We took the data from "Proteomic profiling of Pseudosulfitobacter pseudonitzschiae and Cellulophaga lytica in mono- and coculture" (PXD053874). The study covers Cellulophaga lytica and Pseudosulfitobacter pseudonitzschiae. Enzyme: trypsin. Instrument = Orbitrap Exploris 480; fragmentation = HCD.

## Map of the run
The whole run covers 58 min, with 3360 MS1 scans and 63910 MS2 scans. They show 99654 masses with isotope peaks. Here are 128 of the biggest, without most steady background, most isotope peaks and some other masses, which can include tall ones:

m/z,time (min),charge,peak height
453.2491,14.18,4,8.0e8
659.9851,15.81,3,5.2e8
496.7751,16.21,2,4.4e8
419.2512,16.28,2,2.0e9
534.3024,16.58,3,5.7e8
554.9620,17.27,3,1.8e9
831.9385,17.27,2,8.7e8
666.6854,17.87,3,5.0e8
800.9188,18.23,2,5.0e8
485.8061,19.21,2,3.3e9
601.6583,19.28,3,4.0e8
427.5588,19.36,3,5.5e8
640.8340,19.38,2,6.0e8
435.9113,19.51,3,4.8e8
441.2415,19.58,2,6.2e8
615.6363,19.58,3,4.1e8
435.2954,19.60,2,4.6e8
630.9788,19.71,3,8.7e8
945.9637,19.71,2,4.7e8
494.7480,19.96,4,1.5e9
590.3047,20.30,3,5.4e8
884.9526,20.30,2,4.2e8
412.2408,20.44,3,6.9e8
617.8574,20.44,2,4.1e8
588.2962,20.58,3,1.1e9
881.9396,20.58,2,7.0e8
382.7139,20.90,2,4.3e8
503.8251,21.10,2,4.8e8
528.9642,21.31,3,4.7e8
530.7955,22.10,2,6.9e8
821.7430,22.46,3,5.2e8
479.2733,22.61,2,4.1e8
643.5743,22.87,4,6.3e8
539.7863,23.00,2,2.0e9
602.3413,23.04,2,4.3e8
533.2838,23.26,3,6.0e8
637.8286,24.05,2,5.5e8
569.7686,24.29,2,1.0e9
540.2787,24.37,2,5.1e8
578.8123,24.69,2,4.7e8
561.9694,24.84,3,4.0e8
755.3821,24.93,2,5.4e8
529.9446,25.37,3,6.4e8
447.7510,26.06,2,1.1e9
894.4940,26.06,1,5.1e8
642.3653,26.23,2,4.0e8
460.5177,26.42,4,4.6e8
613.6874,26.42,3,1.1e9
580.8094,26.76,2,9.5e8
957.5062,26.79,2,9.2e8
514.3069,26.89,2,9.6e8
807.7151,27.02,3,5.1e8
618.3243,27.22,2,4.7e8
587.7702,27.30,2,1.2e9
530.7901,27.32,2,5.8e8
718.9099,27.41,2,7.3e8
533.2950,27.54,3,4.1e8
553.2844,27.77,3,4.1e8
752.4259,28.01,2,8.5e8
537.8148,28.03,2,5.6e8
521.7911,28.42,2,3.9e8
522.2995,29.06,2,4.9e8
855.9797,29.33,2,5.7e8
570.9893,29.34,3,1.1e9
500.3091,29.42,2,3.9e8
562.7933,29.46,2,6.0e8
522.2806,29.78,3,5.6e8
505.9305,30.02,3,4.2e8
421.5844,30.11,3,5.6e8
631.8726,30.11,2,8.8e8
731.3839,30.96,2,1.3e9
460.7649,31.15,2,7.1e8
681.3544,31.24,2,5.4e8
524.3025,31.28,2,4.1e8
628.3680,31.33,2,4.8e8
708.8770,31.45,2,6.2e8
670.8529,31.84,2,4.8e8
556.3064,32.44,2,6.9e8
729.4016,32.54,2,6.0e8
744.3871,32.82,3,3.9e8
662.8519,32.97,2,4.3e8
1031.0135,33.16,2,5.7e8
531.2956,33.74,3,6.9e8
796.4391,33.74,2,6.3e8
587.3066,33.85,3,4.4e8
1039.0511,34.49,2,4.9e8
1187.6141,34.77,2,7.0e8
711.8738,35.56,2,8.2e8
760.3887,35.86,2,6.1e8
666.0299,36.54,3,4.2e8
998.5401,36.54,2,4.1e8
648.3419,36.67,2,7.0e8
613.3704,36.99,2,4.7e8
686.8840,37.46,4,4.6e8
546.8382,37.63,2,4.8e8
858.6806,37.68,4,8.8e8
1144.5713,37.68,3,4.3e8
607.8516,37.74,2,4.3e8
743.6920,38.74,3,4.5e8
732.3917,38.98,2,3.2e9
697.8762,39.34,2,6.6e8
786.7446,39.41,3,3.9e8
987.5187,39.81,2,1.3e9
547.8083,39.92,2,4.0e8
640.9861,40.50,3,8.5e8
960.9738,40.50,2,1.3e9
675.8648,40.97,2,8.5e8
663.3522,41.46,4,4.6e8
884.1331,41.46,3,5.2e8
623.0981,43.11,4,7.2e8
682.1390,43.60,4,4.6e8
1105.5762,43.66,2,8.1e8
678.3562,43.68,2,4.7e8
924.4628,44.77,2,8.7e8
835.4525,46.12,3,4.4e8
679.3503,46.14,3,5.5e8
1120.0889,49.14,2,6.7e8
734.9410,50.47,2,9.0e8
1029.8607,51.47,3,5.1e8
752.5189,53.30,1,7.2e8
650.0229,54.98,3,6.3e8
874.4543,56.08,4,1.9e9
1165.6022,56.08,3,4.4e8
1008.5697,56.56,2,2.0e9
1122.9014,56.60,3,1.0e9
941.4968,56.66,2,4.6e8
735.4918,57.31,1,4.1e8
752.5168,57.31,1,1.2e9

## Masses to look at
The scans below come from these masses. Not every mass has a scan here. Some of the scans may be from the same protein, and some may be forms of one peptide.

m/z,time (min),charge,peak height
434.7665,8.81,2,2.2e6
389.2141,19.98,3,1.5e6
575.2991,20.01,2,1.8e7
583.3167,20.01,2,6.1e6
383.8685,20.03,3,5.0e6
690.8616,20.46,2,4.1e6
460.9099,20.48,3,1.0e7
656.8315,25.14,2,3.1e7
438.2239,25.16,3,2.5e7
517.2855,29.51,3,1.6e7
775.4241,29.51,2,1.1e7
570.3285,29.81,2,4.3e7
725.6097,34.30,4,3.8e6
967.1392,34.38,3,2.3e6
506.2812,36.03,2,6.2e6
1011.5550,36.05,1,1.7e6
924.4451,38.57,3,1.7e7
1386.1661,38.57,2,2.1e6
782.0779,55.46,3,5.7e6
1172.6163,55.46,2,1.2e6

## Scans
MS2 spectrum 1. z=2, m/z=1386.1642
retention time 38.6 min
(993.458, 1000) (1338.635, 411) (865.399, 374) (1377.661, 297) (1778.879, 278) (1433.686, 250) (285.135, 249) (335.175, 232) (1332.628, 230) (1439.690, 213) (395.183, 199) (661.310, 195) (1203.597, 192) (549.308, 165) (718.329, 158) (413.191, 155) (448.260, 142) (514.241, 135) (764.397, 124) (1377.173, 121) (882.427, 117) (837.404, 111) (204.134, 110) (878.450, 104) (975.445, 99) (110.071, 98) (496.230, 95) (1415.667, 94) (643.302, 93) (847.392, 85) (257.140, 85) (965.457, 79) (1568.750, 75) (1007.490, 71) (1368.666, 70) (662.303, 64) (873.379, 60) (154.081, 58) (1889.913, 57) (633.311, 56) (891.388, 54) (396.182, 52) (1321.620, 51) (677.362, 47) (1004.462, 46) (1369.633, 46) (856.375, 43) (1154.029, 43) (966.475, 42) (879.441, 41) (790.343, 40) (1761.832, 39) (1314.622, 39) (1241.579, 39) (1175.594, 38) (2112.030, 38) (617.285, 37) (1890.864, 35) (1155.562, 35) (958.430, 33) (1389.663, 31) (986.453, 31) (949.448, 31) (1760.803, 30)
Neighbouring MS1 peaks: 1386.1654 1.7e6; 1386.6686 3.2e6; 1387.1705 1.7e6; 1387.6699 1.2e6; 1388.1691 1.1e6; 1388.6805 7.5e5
Marked peaks: 204.13 is y2; 335.18 is y3; 448.26 is y4; 549.31 is y5; 677.36 is y6; 764.40 is y7; 878.45 is y8; 1007.49 is y9; 1241.58 is y11; 1338.64 is y12; 1439.69 is y13; 1778.88 is y16; 285.14 is b2; 413.19 is b3; 514.24 is b4; 661.31 is b5; 718.33 is b6; 865.40 is b7; 993.46 is b8; 1203.60 is b10; 1332.63 is b11; 1433.69 is b12; 1004.46 is b17++; 1321.62 is y12-NH3; 1761.83 is y16-NH3; 1889.91 is y17-NH3; 395.18 is b3-H2O; 496.23 is b4-H2O; 643.30 is b5-H2O; 847.39 is b7-H2O; 975.45 is b8-H2O; 1314.62 is b11-H2O; 1415.67 is b12-H2O; 1154.03 is b20-NH3++; 257.14 is a2; 633.31 is a5; 837.40 is a7; 965.46 is a8; 1175.59 is a10; 1377.17 is parent-H2O++; 1377.66 is parent-NH3++; 110.07 is imm. H
Suggested sequence: HFQTFGFQPIETPSFENSQTLMGK - confident
Source protein: Histidine--tRNA ligase (hisS, F0RHN2)

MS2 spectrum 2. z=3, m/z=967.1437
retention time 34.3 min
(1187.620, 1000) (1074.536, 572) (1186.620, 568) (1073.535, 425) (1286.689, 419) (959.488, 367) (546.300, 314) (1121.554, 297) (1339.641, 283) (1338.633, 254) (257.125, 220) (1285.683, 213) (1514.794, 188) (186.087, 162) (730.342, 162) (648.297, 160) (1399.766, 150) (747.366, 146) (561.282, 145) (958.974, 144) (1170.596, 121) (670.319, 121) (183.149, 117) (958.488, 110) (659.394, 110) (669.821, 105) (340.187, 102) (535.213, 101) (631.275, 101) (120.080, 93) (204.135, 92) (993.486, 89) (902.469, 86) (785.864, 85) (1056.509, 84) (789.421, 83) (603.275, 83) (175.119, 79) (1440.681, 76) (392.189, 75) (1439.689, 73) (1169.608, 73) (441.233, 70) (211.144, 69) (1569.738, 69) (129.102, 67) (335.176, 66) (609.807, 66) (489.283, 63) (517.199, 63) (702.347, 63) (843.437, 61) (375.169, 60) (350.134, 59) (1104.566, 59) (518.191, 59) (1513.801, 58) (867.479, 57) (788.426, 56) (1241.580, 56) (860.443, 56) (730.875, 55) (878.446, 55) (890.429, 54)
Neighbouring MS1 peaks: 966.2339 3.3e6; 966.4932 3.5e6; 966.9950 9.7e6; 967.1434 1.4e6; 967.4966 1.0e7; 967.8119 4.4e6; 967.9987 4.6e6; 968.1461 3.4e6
Relative to scan 1, this peptide measures about 128.10 Da heavier. Shared peaks include that scan's y2, y3, y8, y11, y12 and y13. Shifted by that mass: that scan's b7 to 993.49 (b8 here), b8 to 1121.55 (b9 here).
Marked peaks: 204.14 is y2; 335.18 is y3; 878.45 is y8; 1241.58 is y11; 1338.63 is y12; 669.82 is y12++; 1439.69 is y13; 993.49 is b8; 1121.55 is b9; 561.28 is b9++; 609.81 is b10++; 730.88 is b12++; 129.10 is y1-H2O; 747.37 is y7-NH3; 860.44 is y8-H2O; 1339.64 is b23-H2O++; 340.19 is PIE internal; 441.23 is PIET internal; 120.08 is imm. F; 670.32 is y12++ M+1; 1440.68 is y13 M+1
Suggested sequence: KHFQTFGFQPIETPSFENSQTLMGK - probable
Source protein: Histidine--tRNA ligase (hisS, F0RHN2)
Probably co-isolated: ANAYDLVLNGNEIGGGSIR, 2+, precursor 967.00. Ions: 175.12 is y1; 186.09 is b2; 257.13 is b3; 535.21 is b5; 546.30 is y6; 648.30 is b6; 788.43 is y8; 902.47 is y9; 959.49 is y10; 1073.54 is y11; 1186.62 is y12; 1285.68 is y13; 1513.80 is y15

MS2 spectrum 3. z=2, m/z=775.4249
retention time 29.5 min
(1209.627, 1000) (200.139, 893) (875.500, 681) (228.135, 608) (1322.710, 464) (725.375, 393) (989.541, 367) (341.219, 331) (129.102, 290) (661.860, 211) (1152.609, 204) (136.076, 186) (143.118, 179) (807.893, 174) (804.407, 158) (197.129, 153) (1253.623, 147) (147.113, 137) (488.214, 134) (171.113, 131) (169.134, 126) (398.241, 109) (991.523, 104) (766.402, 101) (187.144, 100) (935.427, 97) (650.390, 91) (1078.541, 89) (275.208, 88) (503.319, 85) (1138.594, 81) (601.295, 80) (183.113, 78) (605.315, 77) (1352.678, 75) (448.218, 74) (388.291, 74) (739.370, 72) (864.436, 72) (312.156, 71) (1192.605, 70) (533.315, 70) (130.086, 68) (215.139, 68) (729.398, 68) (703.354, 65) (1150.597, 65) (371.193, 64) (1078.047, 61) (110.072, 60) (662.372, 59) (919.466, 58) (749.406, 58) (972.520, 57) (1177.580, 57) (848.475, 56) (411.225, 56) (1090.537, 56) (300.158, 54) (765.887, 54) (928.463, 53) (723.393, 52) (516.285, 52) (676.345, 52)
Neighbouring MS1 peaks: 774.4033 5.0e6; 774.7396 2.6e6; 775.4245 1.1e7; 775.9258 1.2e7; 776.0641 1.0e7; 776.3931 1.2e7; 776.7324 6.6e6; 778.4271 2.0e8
Marked peaks: 147.11 is y1; 275.21 is y2; 388.29 is y3; 503.32 is y4; 650.39 is y5; 875.50 is y7; 989.54 is y8; 1152.61 is y9; 1209.63 is y10; 605.32 is y10++; 1322.71 is y11; 661.86 is y11++; 228.14 is b2; 341.22 is b3; 398.24 is b4; 129.10 is y1-H2O; 130.09 is y1-NH3; 972.52 is y8-NH3; 1192.61 is y10-NH3; 200.14 is a2; 143.12 is LG-CO internal; 171.11 is LG internal; 448.22 is LGYN internal; 488.21 is PQFD internal; 601.30 is PQFDI internal; 729.40 is PQFDIK internal; 136.08 is imm. Y
Suggested sequence: NLLGYNPQFDIKK - confident
Source protein: UDP-glucose 4-epimerase (Celly_2640, F0R9W2)

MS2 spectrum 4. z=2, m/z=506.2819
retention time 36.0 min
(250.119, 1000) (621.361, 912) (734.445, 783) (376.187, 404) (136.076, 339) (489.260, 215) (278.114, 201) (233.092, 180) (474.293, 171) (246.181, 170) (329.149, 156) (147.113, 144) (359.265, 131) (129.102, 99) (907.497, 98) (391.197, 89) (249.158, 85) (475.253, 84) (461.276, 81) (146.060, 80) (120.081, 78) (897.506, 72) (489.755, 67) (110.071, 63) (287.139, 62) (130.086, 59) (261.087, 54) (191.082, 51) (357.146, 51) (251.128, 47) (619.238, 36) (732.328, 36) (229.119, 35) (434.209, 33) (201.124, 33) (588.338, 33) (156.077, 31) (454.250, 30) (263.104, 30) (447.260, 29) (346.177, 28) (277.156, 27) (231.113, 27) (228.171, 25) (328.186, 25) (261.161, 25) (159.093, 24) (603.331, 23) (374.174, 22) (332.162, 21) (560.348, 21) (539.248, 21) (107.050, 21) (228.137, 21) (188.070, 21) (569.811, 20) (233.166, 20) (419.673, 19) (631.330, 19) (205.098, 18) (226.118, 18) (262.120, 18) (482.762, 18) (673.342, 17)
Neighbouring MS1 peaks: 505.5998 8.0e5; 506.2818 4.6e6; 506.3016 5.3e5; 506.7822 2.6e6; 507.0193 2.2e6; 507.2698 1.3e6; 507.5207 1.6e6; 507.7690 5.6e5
Marked peaks: 147.11 is y1; 246.18 is y2; 359.27 is y3; 474.29 is y4; 621.36 is y5; 734.45 is y6; 897.51 is y7; 278.11 is b2; 391.20 is b3; 129.10 is y1-H2O; 130.09 is y1-NH3; 228.17 is y2-H2O; 261.09 is b2-NH3; 374.17 is b3-NH3; 250.12 is a2; 201.12 is DI-CO internal; 229.12 is DI internal; 233.17 is IF-CO internal; 249.16 is YI-CO internal; 261.16 is IF internal; 263.10 is FD internal; 277.16 is YI internal; 328.19 is DIV internal; 376.19 is IFD internal; 475.25 is FDIV internal; 539.25 is YIFD internal; 120.08 is imm. F; 136.08 is imm. Y
Suggested sequence: NYIFDIVK - confident
Source protein: Histidine--tRNA ligase (hisS, F0RHN2)

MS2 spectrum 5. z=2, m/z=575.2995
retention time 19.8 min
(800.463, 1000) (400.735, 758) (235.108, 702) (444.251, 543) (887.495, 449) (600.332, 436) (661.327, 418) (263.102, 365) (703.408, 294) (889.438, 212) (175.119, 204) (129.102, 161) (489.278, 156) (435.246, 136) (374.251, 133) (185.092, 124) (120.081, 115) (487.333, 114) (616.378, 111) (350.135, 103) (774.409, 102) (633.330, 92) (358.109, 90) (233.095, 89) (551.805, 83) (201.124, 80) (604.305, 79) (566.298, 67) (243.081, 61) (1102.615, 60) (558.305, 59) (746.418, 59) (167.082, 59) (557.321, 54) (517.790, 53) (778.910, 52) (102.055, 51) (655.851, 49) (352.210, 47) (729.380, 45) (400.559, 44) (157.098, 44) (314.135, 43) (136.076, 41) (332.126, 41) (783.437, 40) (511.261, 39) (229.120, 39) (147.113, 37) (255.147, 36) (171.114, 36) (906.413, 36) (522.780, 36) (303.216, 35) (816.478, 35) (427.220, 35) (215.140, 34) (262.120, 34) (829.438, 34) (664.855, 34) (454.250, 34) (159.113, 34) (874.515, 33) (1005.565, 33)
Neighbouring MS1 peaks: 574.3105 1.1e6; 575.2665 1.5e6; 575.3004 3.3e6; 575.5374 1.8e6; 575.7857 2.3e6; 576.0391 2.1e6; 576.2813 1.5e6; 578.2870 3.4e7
Marked peaks: 175.12 is y1; 303.22 is y2; 374.25 is y3; 487.33 is y4; 616.38 is y5; 703.41 is y6; 352.21 is y6++; 800.46 is y7; 400.74 is y7++; 887.50 is y8; 444.25 is y8++; 517.79 is y9++; 263.10 is b2; 350.14 is b3; 783.44 is y7-NH3; 435.25 is y8-H2O++; 332.13 is b3-H2O; 235.11 is a2; 566.30 is parent-H2O++; 157.10 is SP-CO internal; 167.08 is SP-H2O internal; 185.09 is SP internal; 314.14 is PSE internal; 427.22 is PSEI internal; 102.06 is imm. E; 120.08 is imm. F
Suggested sequence: DFSPSEIAKR - confident
Source protein: Histidine--tRNA ligase (hisS, F0RHN2)
Probably co-isolated: EMDLGDGSAVR, 2+, precursor 575.27. Ions: 489.28 is y5; 604.31 is y6; 661.33 is y7; 774.41 is y8; 889.44 is y9

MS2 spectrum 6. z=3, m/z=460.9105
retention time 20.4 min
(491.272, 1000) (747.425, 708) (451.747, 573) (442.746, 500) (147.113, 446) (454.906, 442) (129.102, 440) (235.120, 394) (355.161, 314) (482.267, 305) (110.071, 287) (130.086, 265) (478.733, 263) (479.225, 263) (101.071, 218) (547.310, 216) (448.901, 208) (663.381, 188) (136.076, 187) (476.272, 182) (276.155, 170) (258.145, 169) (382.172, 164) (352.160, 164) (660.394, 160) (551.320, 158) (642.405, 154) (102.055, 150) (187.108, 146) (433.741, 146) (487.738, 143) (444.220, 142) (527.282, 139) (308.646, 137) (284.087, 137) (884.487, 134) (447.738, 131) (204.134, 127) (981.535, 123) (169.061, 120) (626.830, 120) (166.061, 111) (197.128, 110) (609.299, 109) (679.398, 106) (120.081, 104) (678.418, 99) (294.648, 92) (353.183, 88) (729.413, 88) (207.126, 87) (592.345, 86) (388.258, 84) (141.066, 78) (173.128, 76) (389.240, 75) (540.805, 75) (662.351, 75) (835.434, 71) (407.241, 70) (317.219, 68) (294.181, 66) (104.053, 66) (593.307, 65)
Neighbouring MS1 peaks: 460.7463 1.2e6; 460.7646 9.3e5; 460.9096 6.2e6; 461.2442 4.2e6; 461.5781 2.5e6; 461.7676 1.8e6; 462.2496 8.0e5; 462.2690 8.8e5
Marked peaks: 147.11 is y1; 276.16 is y2; 389.24 is y3; 476.27 is y4; 547.31 is y5; 660.39 is y6; 747.43 is y7; 884.49 is y8; 442.75 is y8++; 981.54 is y9; 491.27 is y9++; 540.81 is y10++; 626.83 is y12++; 129.10 is y1-H2O; 130.09 is y1-NH3; 258.15 is y2-H2O; 729.41 is y7-H2O; 433.74 is y8-H2O++; 482.27 is y9-H2O++; 169.06 is b2-NH3; 284.09 is b3-NH3; 382.17 is b4-H2O; 479.23 is b5-H2O; 308.65 is b6-H2O++; 352.16 is b7-H2O++; 444.22 is b9-H2O++; 487.74 is b10-H2O++; 609.30 is b12-NH3++; 101.07 is a1; 454.91 is parent-H2O+++; 197.13 is VP internal; 207.13 is PH-CO internal; 235.12 is PH internal; 593.31 is PHSLAS internal; 102.06 is imm. E; 110.07 is imm. H
Suggested sequence: QGDVPHSLASIEK - confident
Source protein: UDP-glucose 4-epimerase (Celly_2640, F0R9W2)

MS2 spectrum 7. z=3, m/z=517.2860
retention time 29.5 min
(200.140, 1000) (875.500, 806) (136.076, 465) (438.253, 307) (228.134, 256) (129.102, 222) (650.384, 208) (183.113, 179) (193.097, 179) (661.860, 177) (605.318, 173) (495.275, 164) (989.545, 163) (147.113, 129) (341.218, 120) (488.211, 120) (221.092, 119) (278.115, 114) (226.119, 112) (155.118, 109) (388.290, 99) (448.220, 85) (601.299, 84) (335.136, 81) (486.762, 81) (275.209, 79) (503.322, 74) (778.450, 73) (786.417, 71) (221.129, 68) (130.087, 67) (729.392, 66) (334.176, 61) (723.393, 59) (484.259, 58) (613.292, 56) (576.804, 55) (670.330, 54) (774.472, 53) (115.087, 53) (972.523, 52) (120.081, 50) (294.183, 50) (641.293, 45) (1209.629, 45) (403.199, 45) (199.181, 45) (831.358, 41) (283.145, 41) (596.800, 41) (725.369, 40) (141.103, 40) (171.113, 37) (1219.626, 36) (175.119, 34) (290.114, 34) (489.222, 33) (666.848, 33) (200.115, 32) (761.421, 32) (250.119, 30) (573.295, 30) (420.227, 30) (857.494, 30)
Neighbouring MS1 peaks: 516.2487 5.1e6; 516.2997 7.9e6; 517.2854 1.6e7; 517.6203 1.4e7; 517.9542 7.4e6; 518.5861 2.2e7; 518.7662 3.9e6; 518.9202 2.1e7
Same neutral mass as scan 3, at another charge and at about the same time. The peaks in common include that scan's y3, y4, y5, y7, y8, y10, y10++ and y11++.
Marked peaks: 147.11 is y1; 275.21 is y2; 388.29 is y3; 503.32 is y4; 650.38 is y5; 778.45 is y6; 875.50 is y7; 438.25 is y7++; 989.55 is y8; 495.28 is y8++; 576.80 is y9++; 1209.63 is y10; 605.32 is y10++; 661.86 is y11++; 228.13 is b2; 341.22 is b3; 129.10 is y1-H2O; 130.09 is y1-NH3; 761.42 is y6-NH3; 857.49 is y7-H2O; 972.52 is y8-NH3; 486.76 is y8-NH3++; 596.80 is y10-NH3++; 200.14 is a2; 171.11 is LG internal; 193.10 is GY-CO internal; 221.09 is GY internal; 226.12 is PQ internal; 250.12 is YN-CO internal; 278.12 is YN internal; 334.18 is LGY internal; 335.14 is GYN internal; 448.22 is LGYN internal; 488.21 is PQFD internal; 601.30 is PQFDI internal; 729.39 is PQFDIK internal; 120.08 is imm. F; 136.08 is imm. Y
Suggested sequence: NLLGYNPQFDIKK - confident
Source protein: UDP-glucose 4-epimerase (Celly_2640, F0R9W2)

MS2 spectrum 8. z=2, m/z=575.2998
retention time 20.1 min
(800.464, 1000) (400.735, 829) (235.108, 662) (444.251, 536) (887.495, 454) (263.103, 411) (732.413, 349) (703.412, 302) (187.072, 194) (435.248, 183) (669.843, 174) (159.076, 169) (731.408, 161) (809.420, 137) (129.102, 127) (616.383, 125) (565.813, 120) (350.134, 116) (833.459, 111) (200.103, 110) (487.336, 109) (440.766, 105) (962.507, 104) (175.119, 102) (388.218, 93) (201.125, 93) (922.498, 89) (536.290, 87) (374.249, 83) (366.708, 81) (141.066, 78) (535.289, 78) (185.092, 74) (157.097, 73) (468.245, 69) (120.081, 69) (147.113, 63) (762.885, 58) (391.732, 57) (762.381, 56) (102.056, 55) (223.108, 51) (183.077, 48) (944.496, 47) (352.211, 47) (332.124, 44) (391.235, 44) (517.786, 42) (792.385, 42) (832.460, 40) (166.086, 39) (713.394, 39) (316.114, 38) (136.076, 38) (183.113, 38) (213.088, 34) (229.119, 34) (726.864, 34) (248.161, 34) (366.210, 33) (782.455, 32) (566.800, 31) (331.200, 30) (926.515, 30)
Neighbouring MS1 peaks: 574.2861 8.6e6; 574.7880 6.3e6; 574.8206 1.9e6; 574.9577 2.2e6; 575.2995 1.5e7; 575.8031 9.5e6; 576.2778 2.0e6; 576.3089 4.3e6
The same precursor as scan 5 and at about the same time. Shared peaks include scan 5's y5, y6, y6++, y7, y7++, y8, y8++ and y9++.
Marked peaks: 175.12 is y1; 374.25 is y3; 487.34 is y4; 616.38 is y5; 703.41 is y6; 352.21 is y6++; 800.46 is y7; 400.74 is y7++; 887.50 is y8; 444.25 is y8++; 517.79 is y9++; 263.10 is b2; 350.13 is b3; 782.46 is y7-H2O; 391.73 is y7-H2O++; 435.25 is y8-H2O++; 332.12 is b3-H2O; 235.11 is a2; 157.10 is SP-CO internal; 185.09 is SP internal; 102.06 is imm. E; 120.08 is imm. F
Suggested sequence: DFSPSEIAKR - confident
Source protein: Histidine--tRNA ligase (hisS, F0RHN2)
Probably co-isolated: GEETPVFGPSK, 2+, precursor 574.28. Ions: 147.11 is y1; 187.07 is b2; 316.11 is b3; 331.20 is y3; 388.22 is y4; 535.29 is y5; 731.41 is y7; 832.46 is y8

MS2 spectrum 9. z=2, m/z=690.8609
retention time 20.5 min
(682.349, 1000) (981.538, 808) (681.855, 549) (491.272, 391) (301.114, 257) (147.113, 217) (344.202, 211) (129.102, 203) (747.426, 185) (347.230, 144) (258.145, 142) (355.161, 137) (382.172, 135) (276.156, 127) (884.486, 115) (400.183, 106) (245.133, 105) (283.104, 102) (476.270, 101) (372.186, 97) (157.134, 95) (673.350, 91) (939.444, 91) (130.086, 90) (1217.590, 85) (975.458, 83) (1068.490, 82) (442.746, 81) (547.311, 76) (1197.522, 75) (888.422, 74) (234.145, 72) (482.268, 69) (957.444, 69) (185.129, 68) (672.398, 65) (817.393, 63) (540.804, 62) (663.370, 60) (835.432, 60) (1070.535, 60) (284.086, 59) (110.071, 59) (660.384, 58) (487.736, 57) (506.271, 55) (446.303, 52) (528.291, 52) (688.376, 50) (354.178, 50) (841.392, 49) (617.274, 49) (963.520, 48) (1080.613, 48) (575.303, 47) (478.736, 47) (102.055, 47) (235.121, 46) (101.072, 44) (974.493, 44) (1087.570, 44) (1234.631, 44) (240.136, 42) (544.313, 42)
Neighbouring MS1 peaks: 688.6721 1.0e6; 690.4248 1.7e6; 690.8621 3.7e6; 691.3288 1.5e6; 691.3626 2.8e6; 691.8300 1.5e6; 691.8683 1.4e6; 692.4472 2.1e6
The same neutral mass as scan 6, at another charge and at about the same time. Shared peaks include scan 6's y4, y5, y7, y8, y8++, y9, y9++ and y10++.
Marked peaks: 147.11 is y1; 276.16 is y2; 476.27 is y4; 547.31 is y5; 747.43 is y7; 884.49 is y8; 442.75 is y8++; 981.54 is y9; 491.27 is y9++; 1080.61 is y10; 540.80 is y10++; 301.11 is b3; 400.18 is b4; 129.10 is y1-H2O; 130.09 is y1-NH3; 258.15 is y2-H2O; 963.52 is y9-H2O; 482.27 is y9-H2O++; 283.10 is b3-H2O; 284.09 is b3-NH3; 382.17 is b4-H2O; 617.27 is b6-NH3; 888.42 is b9-NH3; 975.46 is b10-NH3; 487.74 is b10-H2O++; 1217.59 is b12-NH3; 101.07 is a1; 372.19 is a4; 681.86 is parent-H2O++; 682.35 is parent-NH3++; 157.13 is LA-CO internal; 185.13 is LA internal; 235.12 is PH internal; 506.27 is PHSLA internal; 102.06 is imm. E; 110.07 is imm. H
Suggested sequence: QGDVPHSLASIEK - confident
Source protein: UDP-glucose 4-epimerase (Celly_2640, F0R9W2)

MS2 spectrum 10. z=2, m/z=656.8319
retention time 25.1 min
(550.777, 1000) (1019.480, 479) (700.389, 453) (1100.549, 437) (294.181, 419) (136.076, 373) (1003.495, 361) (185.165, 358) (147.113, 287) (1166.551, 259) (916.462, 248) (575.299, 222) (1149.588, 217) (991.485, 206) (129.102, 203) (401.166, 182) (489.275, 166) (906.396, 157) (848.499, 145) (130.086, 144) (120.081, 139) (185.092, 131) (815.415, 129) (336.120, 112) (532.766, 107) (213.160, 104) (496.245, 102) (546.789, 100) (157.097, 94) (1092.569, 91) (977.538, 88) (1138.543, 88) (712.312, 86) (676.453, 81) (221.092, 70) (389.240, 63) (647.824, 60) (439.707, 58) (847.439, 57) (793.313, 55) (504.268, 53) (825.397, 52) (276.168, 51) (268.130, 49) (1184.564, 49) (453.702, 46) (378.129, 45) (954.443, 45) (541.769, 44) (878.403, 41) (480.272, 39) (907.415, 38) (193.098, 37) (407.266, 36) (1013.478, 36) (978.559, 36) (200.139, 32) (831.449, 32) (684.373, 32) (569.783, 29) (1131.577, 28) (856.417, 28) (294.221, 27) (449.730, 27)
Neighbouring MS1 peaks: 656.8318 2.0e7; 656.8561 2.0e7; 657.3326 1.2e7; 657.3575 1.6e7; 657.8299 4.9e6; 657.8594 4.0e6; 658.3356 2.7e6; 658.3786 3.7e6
Marked peaks: 147.11 is y1; 294.18 is y2; 407.27 is y3; 676.45 is y5; 848.50 is y7; 977.54 is y8; 489.28 is y8++; 1092.57 is y9; 546.79 is y9++; 1149.59 is y10; 575.30 is y10++; 221.09 is b2; 336.12 is b3; 793.31 is b7; 906.40 is b8; 453.70 is b8++; 1019.48 is b9; 1166.55 is b10; 129.10 is y1-H2O; 130.09 is y1-NH3; 480.27 is y8-H2O++; 1131.58 is y10-H2O; 193.10 is a2; 878.40 is a8; 991.49 is a9; 647.82 is parent-H2O++; 120.08 is imm. F; 136.08 is imm. Y
Suggested sequence: YGDEGDRLIFK - confident
Source protein: Histidine--tRNA ligase (hisS, F0RHN2)
Probably co-isolated: VIPSTDPVDLEK, 2+, precursor 656.85. Ions: 213.16 is b2; 389.24 is y3; 504.27 is y4; 700.39 is y6; 815.42 is y7; 916.46 is y8; 1003.50 is y9; 1100.55 is y10

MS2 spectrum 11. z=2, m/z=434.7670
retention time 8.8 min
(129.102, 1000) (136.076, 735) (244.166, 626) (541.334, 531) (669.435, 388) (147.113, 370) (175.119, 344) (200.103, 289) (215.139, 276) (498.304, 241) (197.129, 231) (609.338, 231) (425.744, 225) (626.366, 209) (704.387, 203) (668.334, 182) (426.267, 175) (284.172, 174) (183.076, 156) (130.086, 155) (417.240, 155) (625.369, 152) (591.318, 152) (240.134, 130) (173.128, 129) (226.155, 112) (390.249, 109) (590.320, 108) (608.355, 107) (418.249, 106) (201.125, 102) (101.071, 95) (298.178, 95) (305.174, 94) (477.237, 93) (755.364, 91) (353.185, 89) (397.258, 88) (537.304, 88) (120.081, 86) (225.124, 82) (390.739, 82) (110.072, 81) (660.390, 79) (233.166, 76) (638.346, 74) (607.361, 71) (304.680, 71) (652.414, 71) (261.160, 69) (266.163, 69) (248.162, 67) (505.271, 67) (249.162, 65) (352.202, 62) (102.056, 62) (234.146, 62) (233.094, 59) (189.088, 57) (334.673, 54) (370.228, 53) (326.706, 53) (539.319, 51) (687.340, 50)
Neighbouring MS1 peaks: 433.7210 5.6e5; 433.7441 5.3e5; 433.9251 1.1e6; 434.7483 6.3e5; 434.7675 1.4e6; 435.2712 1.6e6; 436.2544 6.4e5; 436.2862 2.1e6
Marked peaks: 147.11 is y1; 244.17 is y2; 541.33 is y5; 669.44 is y6; 200.10 is b2; 625.37 is b6; 129.10 is y1-H2O; 130.09 is y1-NH3; 226.16 is y2-H2O; 426.27 is y4-H2O; 326.71 is y6-NH3++; 390.74 is y7-NH3++; 183.08 is b2-NH3; 607.36 is b6-H2O; 298.18 is PSI internal; 101.07 is imm. Q
Suggested sequence: AQKPSIPK - confident
Source protein: Histidine--tRNA ligase (hisS, F0RHN2)

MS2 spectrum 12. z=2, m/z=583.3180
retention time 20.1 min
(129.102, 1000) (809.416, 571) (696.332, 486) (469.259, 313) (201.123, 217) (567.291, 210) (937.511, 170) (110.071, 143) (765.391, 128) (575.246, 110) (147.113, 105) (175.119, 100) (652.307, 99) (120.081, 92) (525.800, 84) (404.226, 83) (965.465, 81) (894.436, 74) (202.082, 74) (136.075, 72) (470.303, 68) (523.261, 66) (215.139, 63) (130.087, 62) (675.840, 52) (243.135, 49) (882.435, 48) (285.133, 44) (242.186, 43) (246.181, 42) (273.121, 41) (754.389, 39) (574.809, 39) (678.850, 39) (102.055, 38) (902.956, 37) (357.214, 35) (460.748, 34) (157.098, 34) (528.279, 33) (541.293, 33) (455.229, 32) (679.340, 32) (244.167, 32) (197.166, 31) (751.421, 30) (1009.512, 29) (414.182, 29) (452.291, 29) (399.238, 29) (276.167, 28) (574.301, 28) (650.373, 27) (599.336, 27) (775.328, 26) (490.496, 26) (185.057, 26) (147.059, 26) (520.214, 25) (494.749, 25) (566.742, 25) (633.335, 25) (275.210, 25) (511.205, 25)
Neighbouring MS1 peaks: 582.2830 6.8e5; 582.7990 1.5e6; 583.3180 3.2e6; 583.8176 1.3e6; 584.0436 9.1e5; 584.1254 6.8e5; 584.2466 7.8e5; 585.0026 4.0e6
Marked peaks: 175.12 is y1; 276.17 is y2; 404.23 is y4; 567.29 is y5; 696.33 is y6; 809.42 is y7; 937.51 is y8; 469.26 is y8++; 525.80 is y9++; 357.21 is b3; 470.30 is b4; 599.34 is b5; 460.75 is y8-NH3++; 452.29 is b4-H2O; 201.12 is a2; 215.14 is IE-CO internal; 242.19 is IK internal; 243.14 is IE internal; 102.06 is imm. E; 136.08 is imm. Y
Suggested sequence: DIKIEYGATR - confident
Source protein: UDP-glucose 4-epimerase (Celly_2640, F0R9W2)

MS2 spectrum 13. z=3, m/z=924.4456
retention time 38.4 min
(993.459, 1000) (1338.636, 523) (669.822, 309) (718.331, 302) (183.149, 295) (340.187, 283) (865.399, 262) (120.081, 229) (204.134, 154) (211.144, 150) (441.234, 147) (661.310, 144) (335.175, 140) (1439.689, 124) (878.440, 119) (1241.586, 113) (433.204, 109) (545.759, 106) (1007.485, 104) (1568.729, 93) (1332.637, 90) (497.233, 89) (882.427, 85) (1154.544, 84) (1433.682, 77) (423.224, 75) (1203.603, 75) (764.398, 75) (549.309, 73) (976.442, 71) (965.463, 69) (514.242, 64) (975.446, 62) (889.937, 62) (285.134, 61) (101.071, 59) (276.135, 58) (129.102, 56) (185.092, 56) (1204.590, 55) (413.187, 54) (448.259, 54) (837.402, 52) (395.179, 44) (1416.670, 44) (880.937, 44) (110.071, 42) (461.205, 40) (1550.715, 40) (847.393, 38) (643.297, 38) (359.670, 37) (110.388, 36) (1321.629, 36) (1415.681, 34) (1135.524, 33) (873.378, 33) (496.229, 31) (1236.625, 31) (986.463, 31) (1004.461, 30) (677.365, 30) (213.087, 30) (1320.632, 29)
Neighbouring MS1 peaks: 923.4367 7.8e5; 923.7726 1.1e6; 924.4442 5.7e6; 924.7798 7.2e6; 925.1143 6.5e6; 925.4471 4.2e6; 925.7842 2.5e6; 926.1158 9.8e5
The same neutral mass as scan 1, in a different charge state and at about the same time. Recurring here: scan 1's y5, y6, y7, y8, y9, y11, y12 and y13.
Marked peaks: 204.13 is y2; 335.18 is y3; 448.26 is y4; 549.31 is y5; 677.37 is y6; 764.40 is y7; 878.44 is y8; 1007.49 is y9; 1154.54 is y10; 1241.59 is y11; 1338.64 is y12; 669.82 is y12++; 1439.69 is y13; 1568.73 is y14; 889.94 is y16++; 285.13 is b2; 514.24 is b4; 661.31 is b5; 718.33 is b6; 359.67 is b6++; 865.40 is b7; 433.20 is b7++; 993.46 is b8; 497.23 is b8++; 545.76 is b9++; 1203.60 is b10; 1332.64 is b11; 1433.68 is b12; 1004.46 is b17++; 129.10 is y1-H2O; 1320.63 is y12-H2O; 1550.72 is y14-H2O; 880.94 is y16-H2O++; 395.18 is b3-H2O; 496.23 is b4-H2O; 643.30 is b5-H2O; 847.39 is b7-H2O; 975.45 is b8-H2O; 1415.68 is b12-H2O; 1416.67 is b12-NH3; 837.40 is a7; 965.46 is a8; 183.15 is PI-CO internal; 185.09 is PS internal; 211.14 is PI internal; 276.14 is FQ internal; 340.19 is PIE internal; 441.23 is PIET internal; 461.21 is PSFE internal; 101.07 is imm. Q; 110.07 is imm. H; 120.08 is imm. F; 976.44 is b8-H2O M+1; 1321.63 is y12-H2O M+1
Suggested sequence: HFQTFGFQPIETPSFENSQTLMGK - confident
Source protein: Histidine--tRNA ligase (hisS, F0RHN2)

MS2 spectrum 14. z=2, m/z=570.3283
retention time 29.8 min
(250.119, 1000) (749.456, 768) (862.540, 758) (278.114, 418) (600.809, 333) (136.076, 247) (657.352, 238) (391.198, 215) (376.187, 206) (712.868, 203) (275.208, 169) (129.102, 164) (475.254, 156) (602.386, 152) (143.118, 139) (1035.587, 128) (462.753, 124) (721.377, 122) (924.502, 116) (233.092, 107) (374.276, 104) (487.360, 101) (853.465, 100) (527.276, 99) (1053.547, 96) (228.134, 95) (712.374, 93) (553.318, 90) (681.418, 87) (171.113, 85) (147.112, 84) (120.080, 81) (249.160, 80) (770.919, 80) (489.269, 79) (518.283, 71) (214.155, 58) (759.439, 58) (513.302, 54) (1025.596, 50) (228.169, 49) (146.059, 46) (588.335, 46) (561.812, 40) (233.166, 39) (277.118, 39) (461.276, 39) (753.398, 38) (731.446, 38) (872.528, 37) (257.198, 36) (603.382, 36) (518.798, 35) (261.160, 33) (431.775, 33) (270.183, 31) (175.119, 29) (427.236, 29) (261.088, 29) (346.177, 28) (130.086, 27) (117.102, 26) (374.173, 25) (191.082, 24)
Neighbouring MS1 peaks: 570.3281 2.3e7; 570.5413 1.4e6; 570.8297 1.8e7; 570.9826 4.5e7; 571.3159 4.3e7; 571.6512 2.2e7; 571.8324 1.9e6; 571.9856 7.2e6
Against scan 4, the neutral mass is about 128.09 Da heavier. Shared peaks include that scan's b2, b3 and y1. Moved by the same mass: scan 4's y2 to 374.28 (y3 here), y3 to 487.36 (y4 here), y4 to 602.39 (y5 here), y5 to 749.46 (y6 here), y6 to 862.54 (y7 here).
Marked peaks: 147.11 is y1; 275.21 is y2; 374.28 is y3; 487.36 is y4; 602.39 is y5; 749.46 is y6; 862.54 is y7; 431.78 is y7++; 1025.60 is y8; 513.30 is y8++; 278.11 is b2; 391.20 is b3; 129.10 is y1-H2O; 130.09 is y1-NH3; 257.20 is y2-H2O; 731.45 is y6-H2O; 261.09 is b2-NH3; 374.17 is b3-NH3; 250.12 is a2; 561.81 is parent-NH3++; 228.17 is VK internal; 233.17 is IF-CO internal; 261.16 is IF internal; 376.19 is IFD internal; 475.25 is FDIV internal; 489.27 is IFDI internal; 120.08 is imm. F; 136.08 is imm. Y
Suggested sequence: NYIFDIVKK - confident
Source protein: Histidine--tRNA ligase (hisS, F0RHN2)
Probably co-isolated: GLVQIFEAGDKGHALR, 3+, precursor 570.99. Ions: 171.11 is b2; 175.12 is y1; 270.18 is b3; 553.32 is y5; 681.42 is y6; 853.47 is y8; 924.50 is y9; 1053.55 is y10

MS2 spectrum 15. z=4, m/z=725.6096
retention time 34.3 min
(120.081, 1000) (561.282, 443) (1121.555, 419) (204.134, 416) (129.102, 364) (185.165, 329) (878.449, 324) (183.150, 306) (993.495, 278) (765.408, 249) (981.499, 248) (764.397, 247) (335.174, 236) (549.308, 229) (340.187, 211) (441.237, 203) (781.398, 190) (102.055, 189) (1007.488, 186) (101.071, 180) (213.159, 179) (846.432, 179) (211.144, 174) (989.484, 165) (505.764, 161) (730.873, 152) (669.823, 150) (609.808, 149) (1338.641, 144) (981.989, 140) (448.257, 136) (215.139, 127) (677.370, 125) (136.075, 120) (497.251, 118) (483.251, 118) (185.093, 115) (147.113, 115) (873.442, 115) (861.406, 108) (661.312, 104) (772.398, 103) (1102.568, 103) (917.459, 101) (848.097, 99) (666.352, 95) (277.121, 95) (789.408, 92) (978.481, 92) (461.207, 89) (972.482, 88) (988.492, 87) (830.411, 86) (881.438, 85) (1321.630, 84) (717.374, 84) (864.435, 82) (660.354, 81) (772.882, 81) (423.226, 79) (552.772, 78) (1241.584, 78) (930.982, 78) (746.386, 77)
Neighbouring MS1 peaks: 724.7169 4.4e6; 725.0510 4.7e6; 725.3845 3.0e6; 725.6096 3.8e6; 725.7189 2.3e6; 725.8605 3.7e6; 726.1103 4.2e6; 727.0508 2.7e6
Same neutral mass as scan 2, in a different charge state and at about the same time. The peaks in common include that scan's b10++, b12++, y2, y3, y8, y11, y12 and y12++.
Marked peaks: 147.11 is y1; 204.13 is y2; 335.17 is y3; 448.26 is y4; 549.31 is y5; 677.37 is y6; 764.40 is y7; 878.45 is y8; 1007.49 is y9; 1241.58 is y11; 1338.64 is y12; 669.82 is y12++; 789.41 is b6; 846.43 is b7; 993.50 is b8; 497.25 is b8++; 1121.56 is b9; 561.28 is b9++; 609.81 is b10++; 666.35 is b11++; 730.87 is b12++; 781.40 is b13++; 873.44 is b15++; 129.10 is y1-H2O; 746.39 is y7-H2O; 861.41 is y8-NH3; 989.48 is y9-H2O; 1321.63 is y12-NH3; 661.31 is y12-NH3++; 881.44 is y16-NH3++; 552.77 is b9-NH3++; 772.40 is b13-H2O++; 772.88 is b13-NH3++; 864.44 is b15-H2O++; 183.15 is PI-CO internal; 185.09 is PS internal; 211.14 is PI internal; 215.14 is TL internal; 277.12 is FE internal; 340.19 is PIE internal; 441.24 is PIET internal; 461.21 is PSFE internal; 101.07 is imm. Q; 102.06 is imm. E; 120.08 is imm. F
Suggested sequence: KHFQTFGFQPIETPSFENSQTLMGK - confident
Source protein: Histidine--tRNA ligase (hisS, F0RHN2)

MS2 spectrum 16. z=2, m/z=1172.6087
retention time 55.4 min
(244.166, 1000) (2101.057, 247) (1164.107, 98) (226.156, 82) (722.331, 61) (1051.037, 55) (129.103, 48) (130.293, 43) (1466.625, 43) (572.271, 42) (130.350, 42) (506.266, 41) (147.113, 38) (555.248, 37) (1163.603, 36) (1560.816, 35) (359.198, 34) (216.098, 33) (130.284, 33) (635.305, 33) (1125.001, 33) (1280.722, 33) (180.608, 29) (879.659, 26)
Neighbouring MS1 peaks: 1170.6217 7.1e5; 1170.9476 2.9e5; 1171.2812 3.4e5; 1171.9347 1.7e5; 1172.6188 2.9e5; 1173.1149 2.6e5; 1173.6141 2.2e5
Marked peaks: 147.11 is y1; 244.17 is y2; 359.20 is y3; 506.27 is y4; 635.31 is y5; 722.33 is y6; 1560.82 is y13; 216.10 is b2; 572.27 is b5; 1280.72 is b11; 2101.06 is b18; 1051.04 is b18++; 129.10 is y1-H2O; 226.16 is y2-H2O; 555.25 is b5-NH3; 1163.60 is parent-H2O++; 1164.11 is parent-NH3++
Suggested sequence: TNLNELVNLLRDNLSEFDPK - confident
Source protein: UDP-glucose 4-epimerase (Celly_2640, F0R9W2)

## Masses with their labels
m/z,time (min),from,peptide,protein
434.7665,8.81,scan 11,AQKPSIPK,hisS
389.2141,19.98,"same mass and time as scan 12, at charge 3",DIKIEYGATR,UDP-glucose 4-epimerase (F0R9W2)
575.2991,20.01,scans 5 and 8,DFSPSEIAKR,hisS
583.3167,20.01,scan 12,DIKIEYGATR,UDP-glucose 4-epimerase (F0R9W2)
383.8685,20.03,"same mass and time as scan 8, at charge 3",DFSPSEIAKR,hisS
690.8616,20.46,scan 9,QGDVPHSLASIEK,UDP-glucose 4-epimerase (F0R9W2)
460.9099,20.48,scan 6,QGDVPHSLASIEK,UDP-glucose 4-epimerase (F0R9W2)
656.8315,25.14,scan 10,YGDEGDRLIFK,hisS
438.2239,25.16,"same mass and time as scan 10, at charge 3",YGDEGDRLIFK,hisS
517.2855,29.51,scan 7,NLLGYNPQFDIKK,UDP-glucose 4-epimerase (F0R9W2)
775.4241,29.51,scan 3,NLLGYNPQFDIKK,UDP-glucose 4-epimerase (F0R9W2)
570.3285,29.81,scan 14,NYIFDIVKK,hisS
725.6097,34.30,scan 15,KHFQTFGFQPIETPSFENSQTLMGK,hisS
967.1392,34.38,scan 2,KHFQTFGFQPIETPSFENSQTLMGK,hisS
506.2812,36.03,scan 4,NYIFDIVK,hisS
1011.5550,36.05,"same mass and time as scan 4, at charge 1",NYIFDIVK,hisS
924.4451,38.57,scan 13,HFQTFGFQPIETPSFENSQTLMGK,hisS
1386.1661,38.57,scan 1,HFQTFGFQPIETPSFENSQTLMGK,hisS
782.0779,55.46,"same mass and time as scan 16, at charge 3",TNLNELVNLLRDNLSEFDPK,UDP-glucose 4-epimerase (F0R9W2)
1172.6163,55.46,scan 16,TNLNELVNLLRDNLSEFDPK,UDP-glucose 4-epimerase (F0R9W2)

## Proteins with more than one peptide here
- Scans 1, 2, 4, 5, 8, 10, 11, 13, 14 and 15: 7 peptides of Histidine--tRNA ligase (hisS, F0RHN2). These scans cover residues 2-9 and 13-66 of its 458 residues.
- Scans 3, 6, 7, 9, 12 and 16: 4 peptides of UDP-glucose 4-epimerase (Celly_2640, F0R9W2). These scans cover residues 259-278, 281-303 and 306-318 of its 332 residues.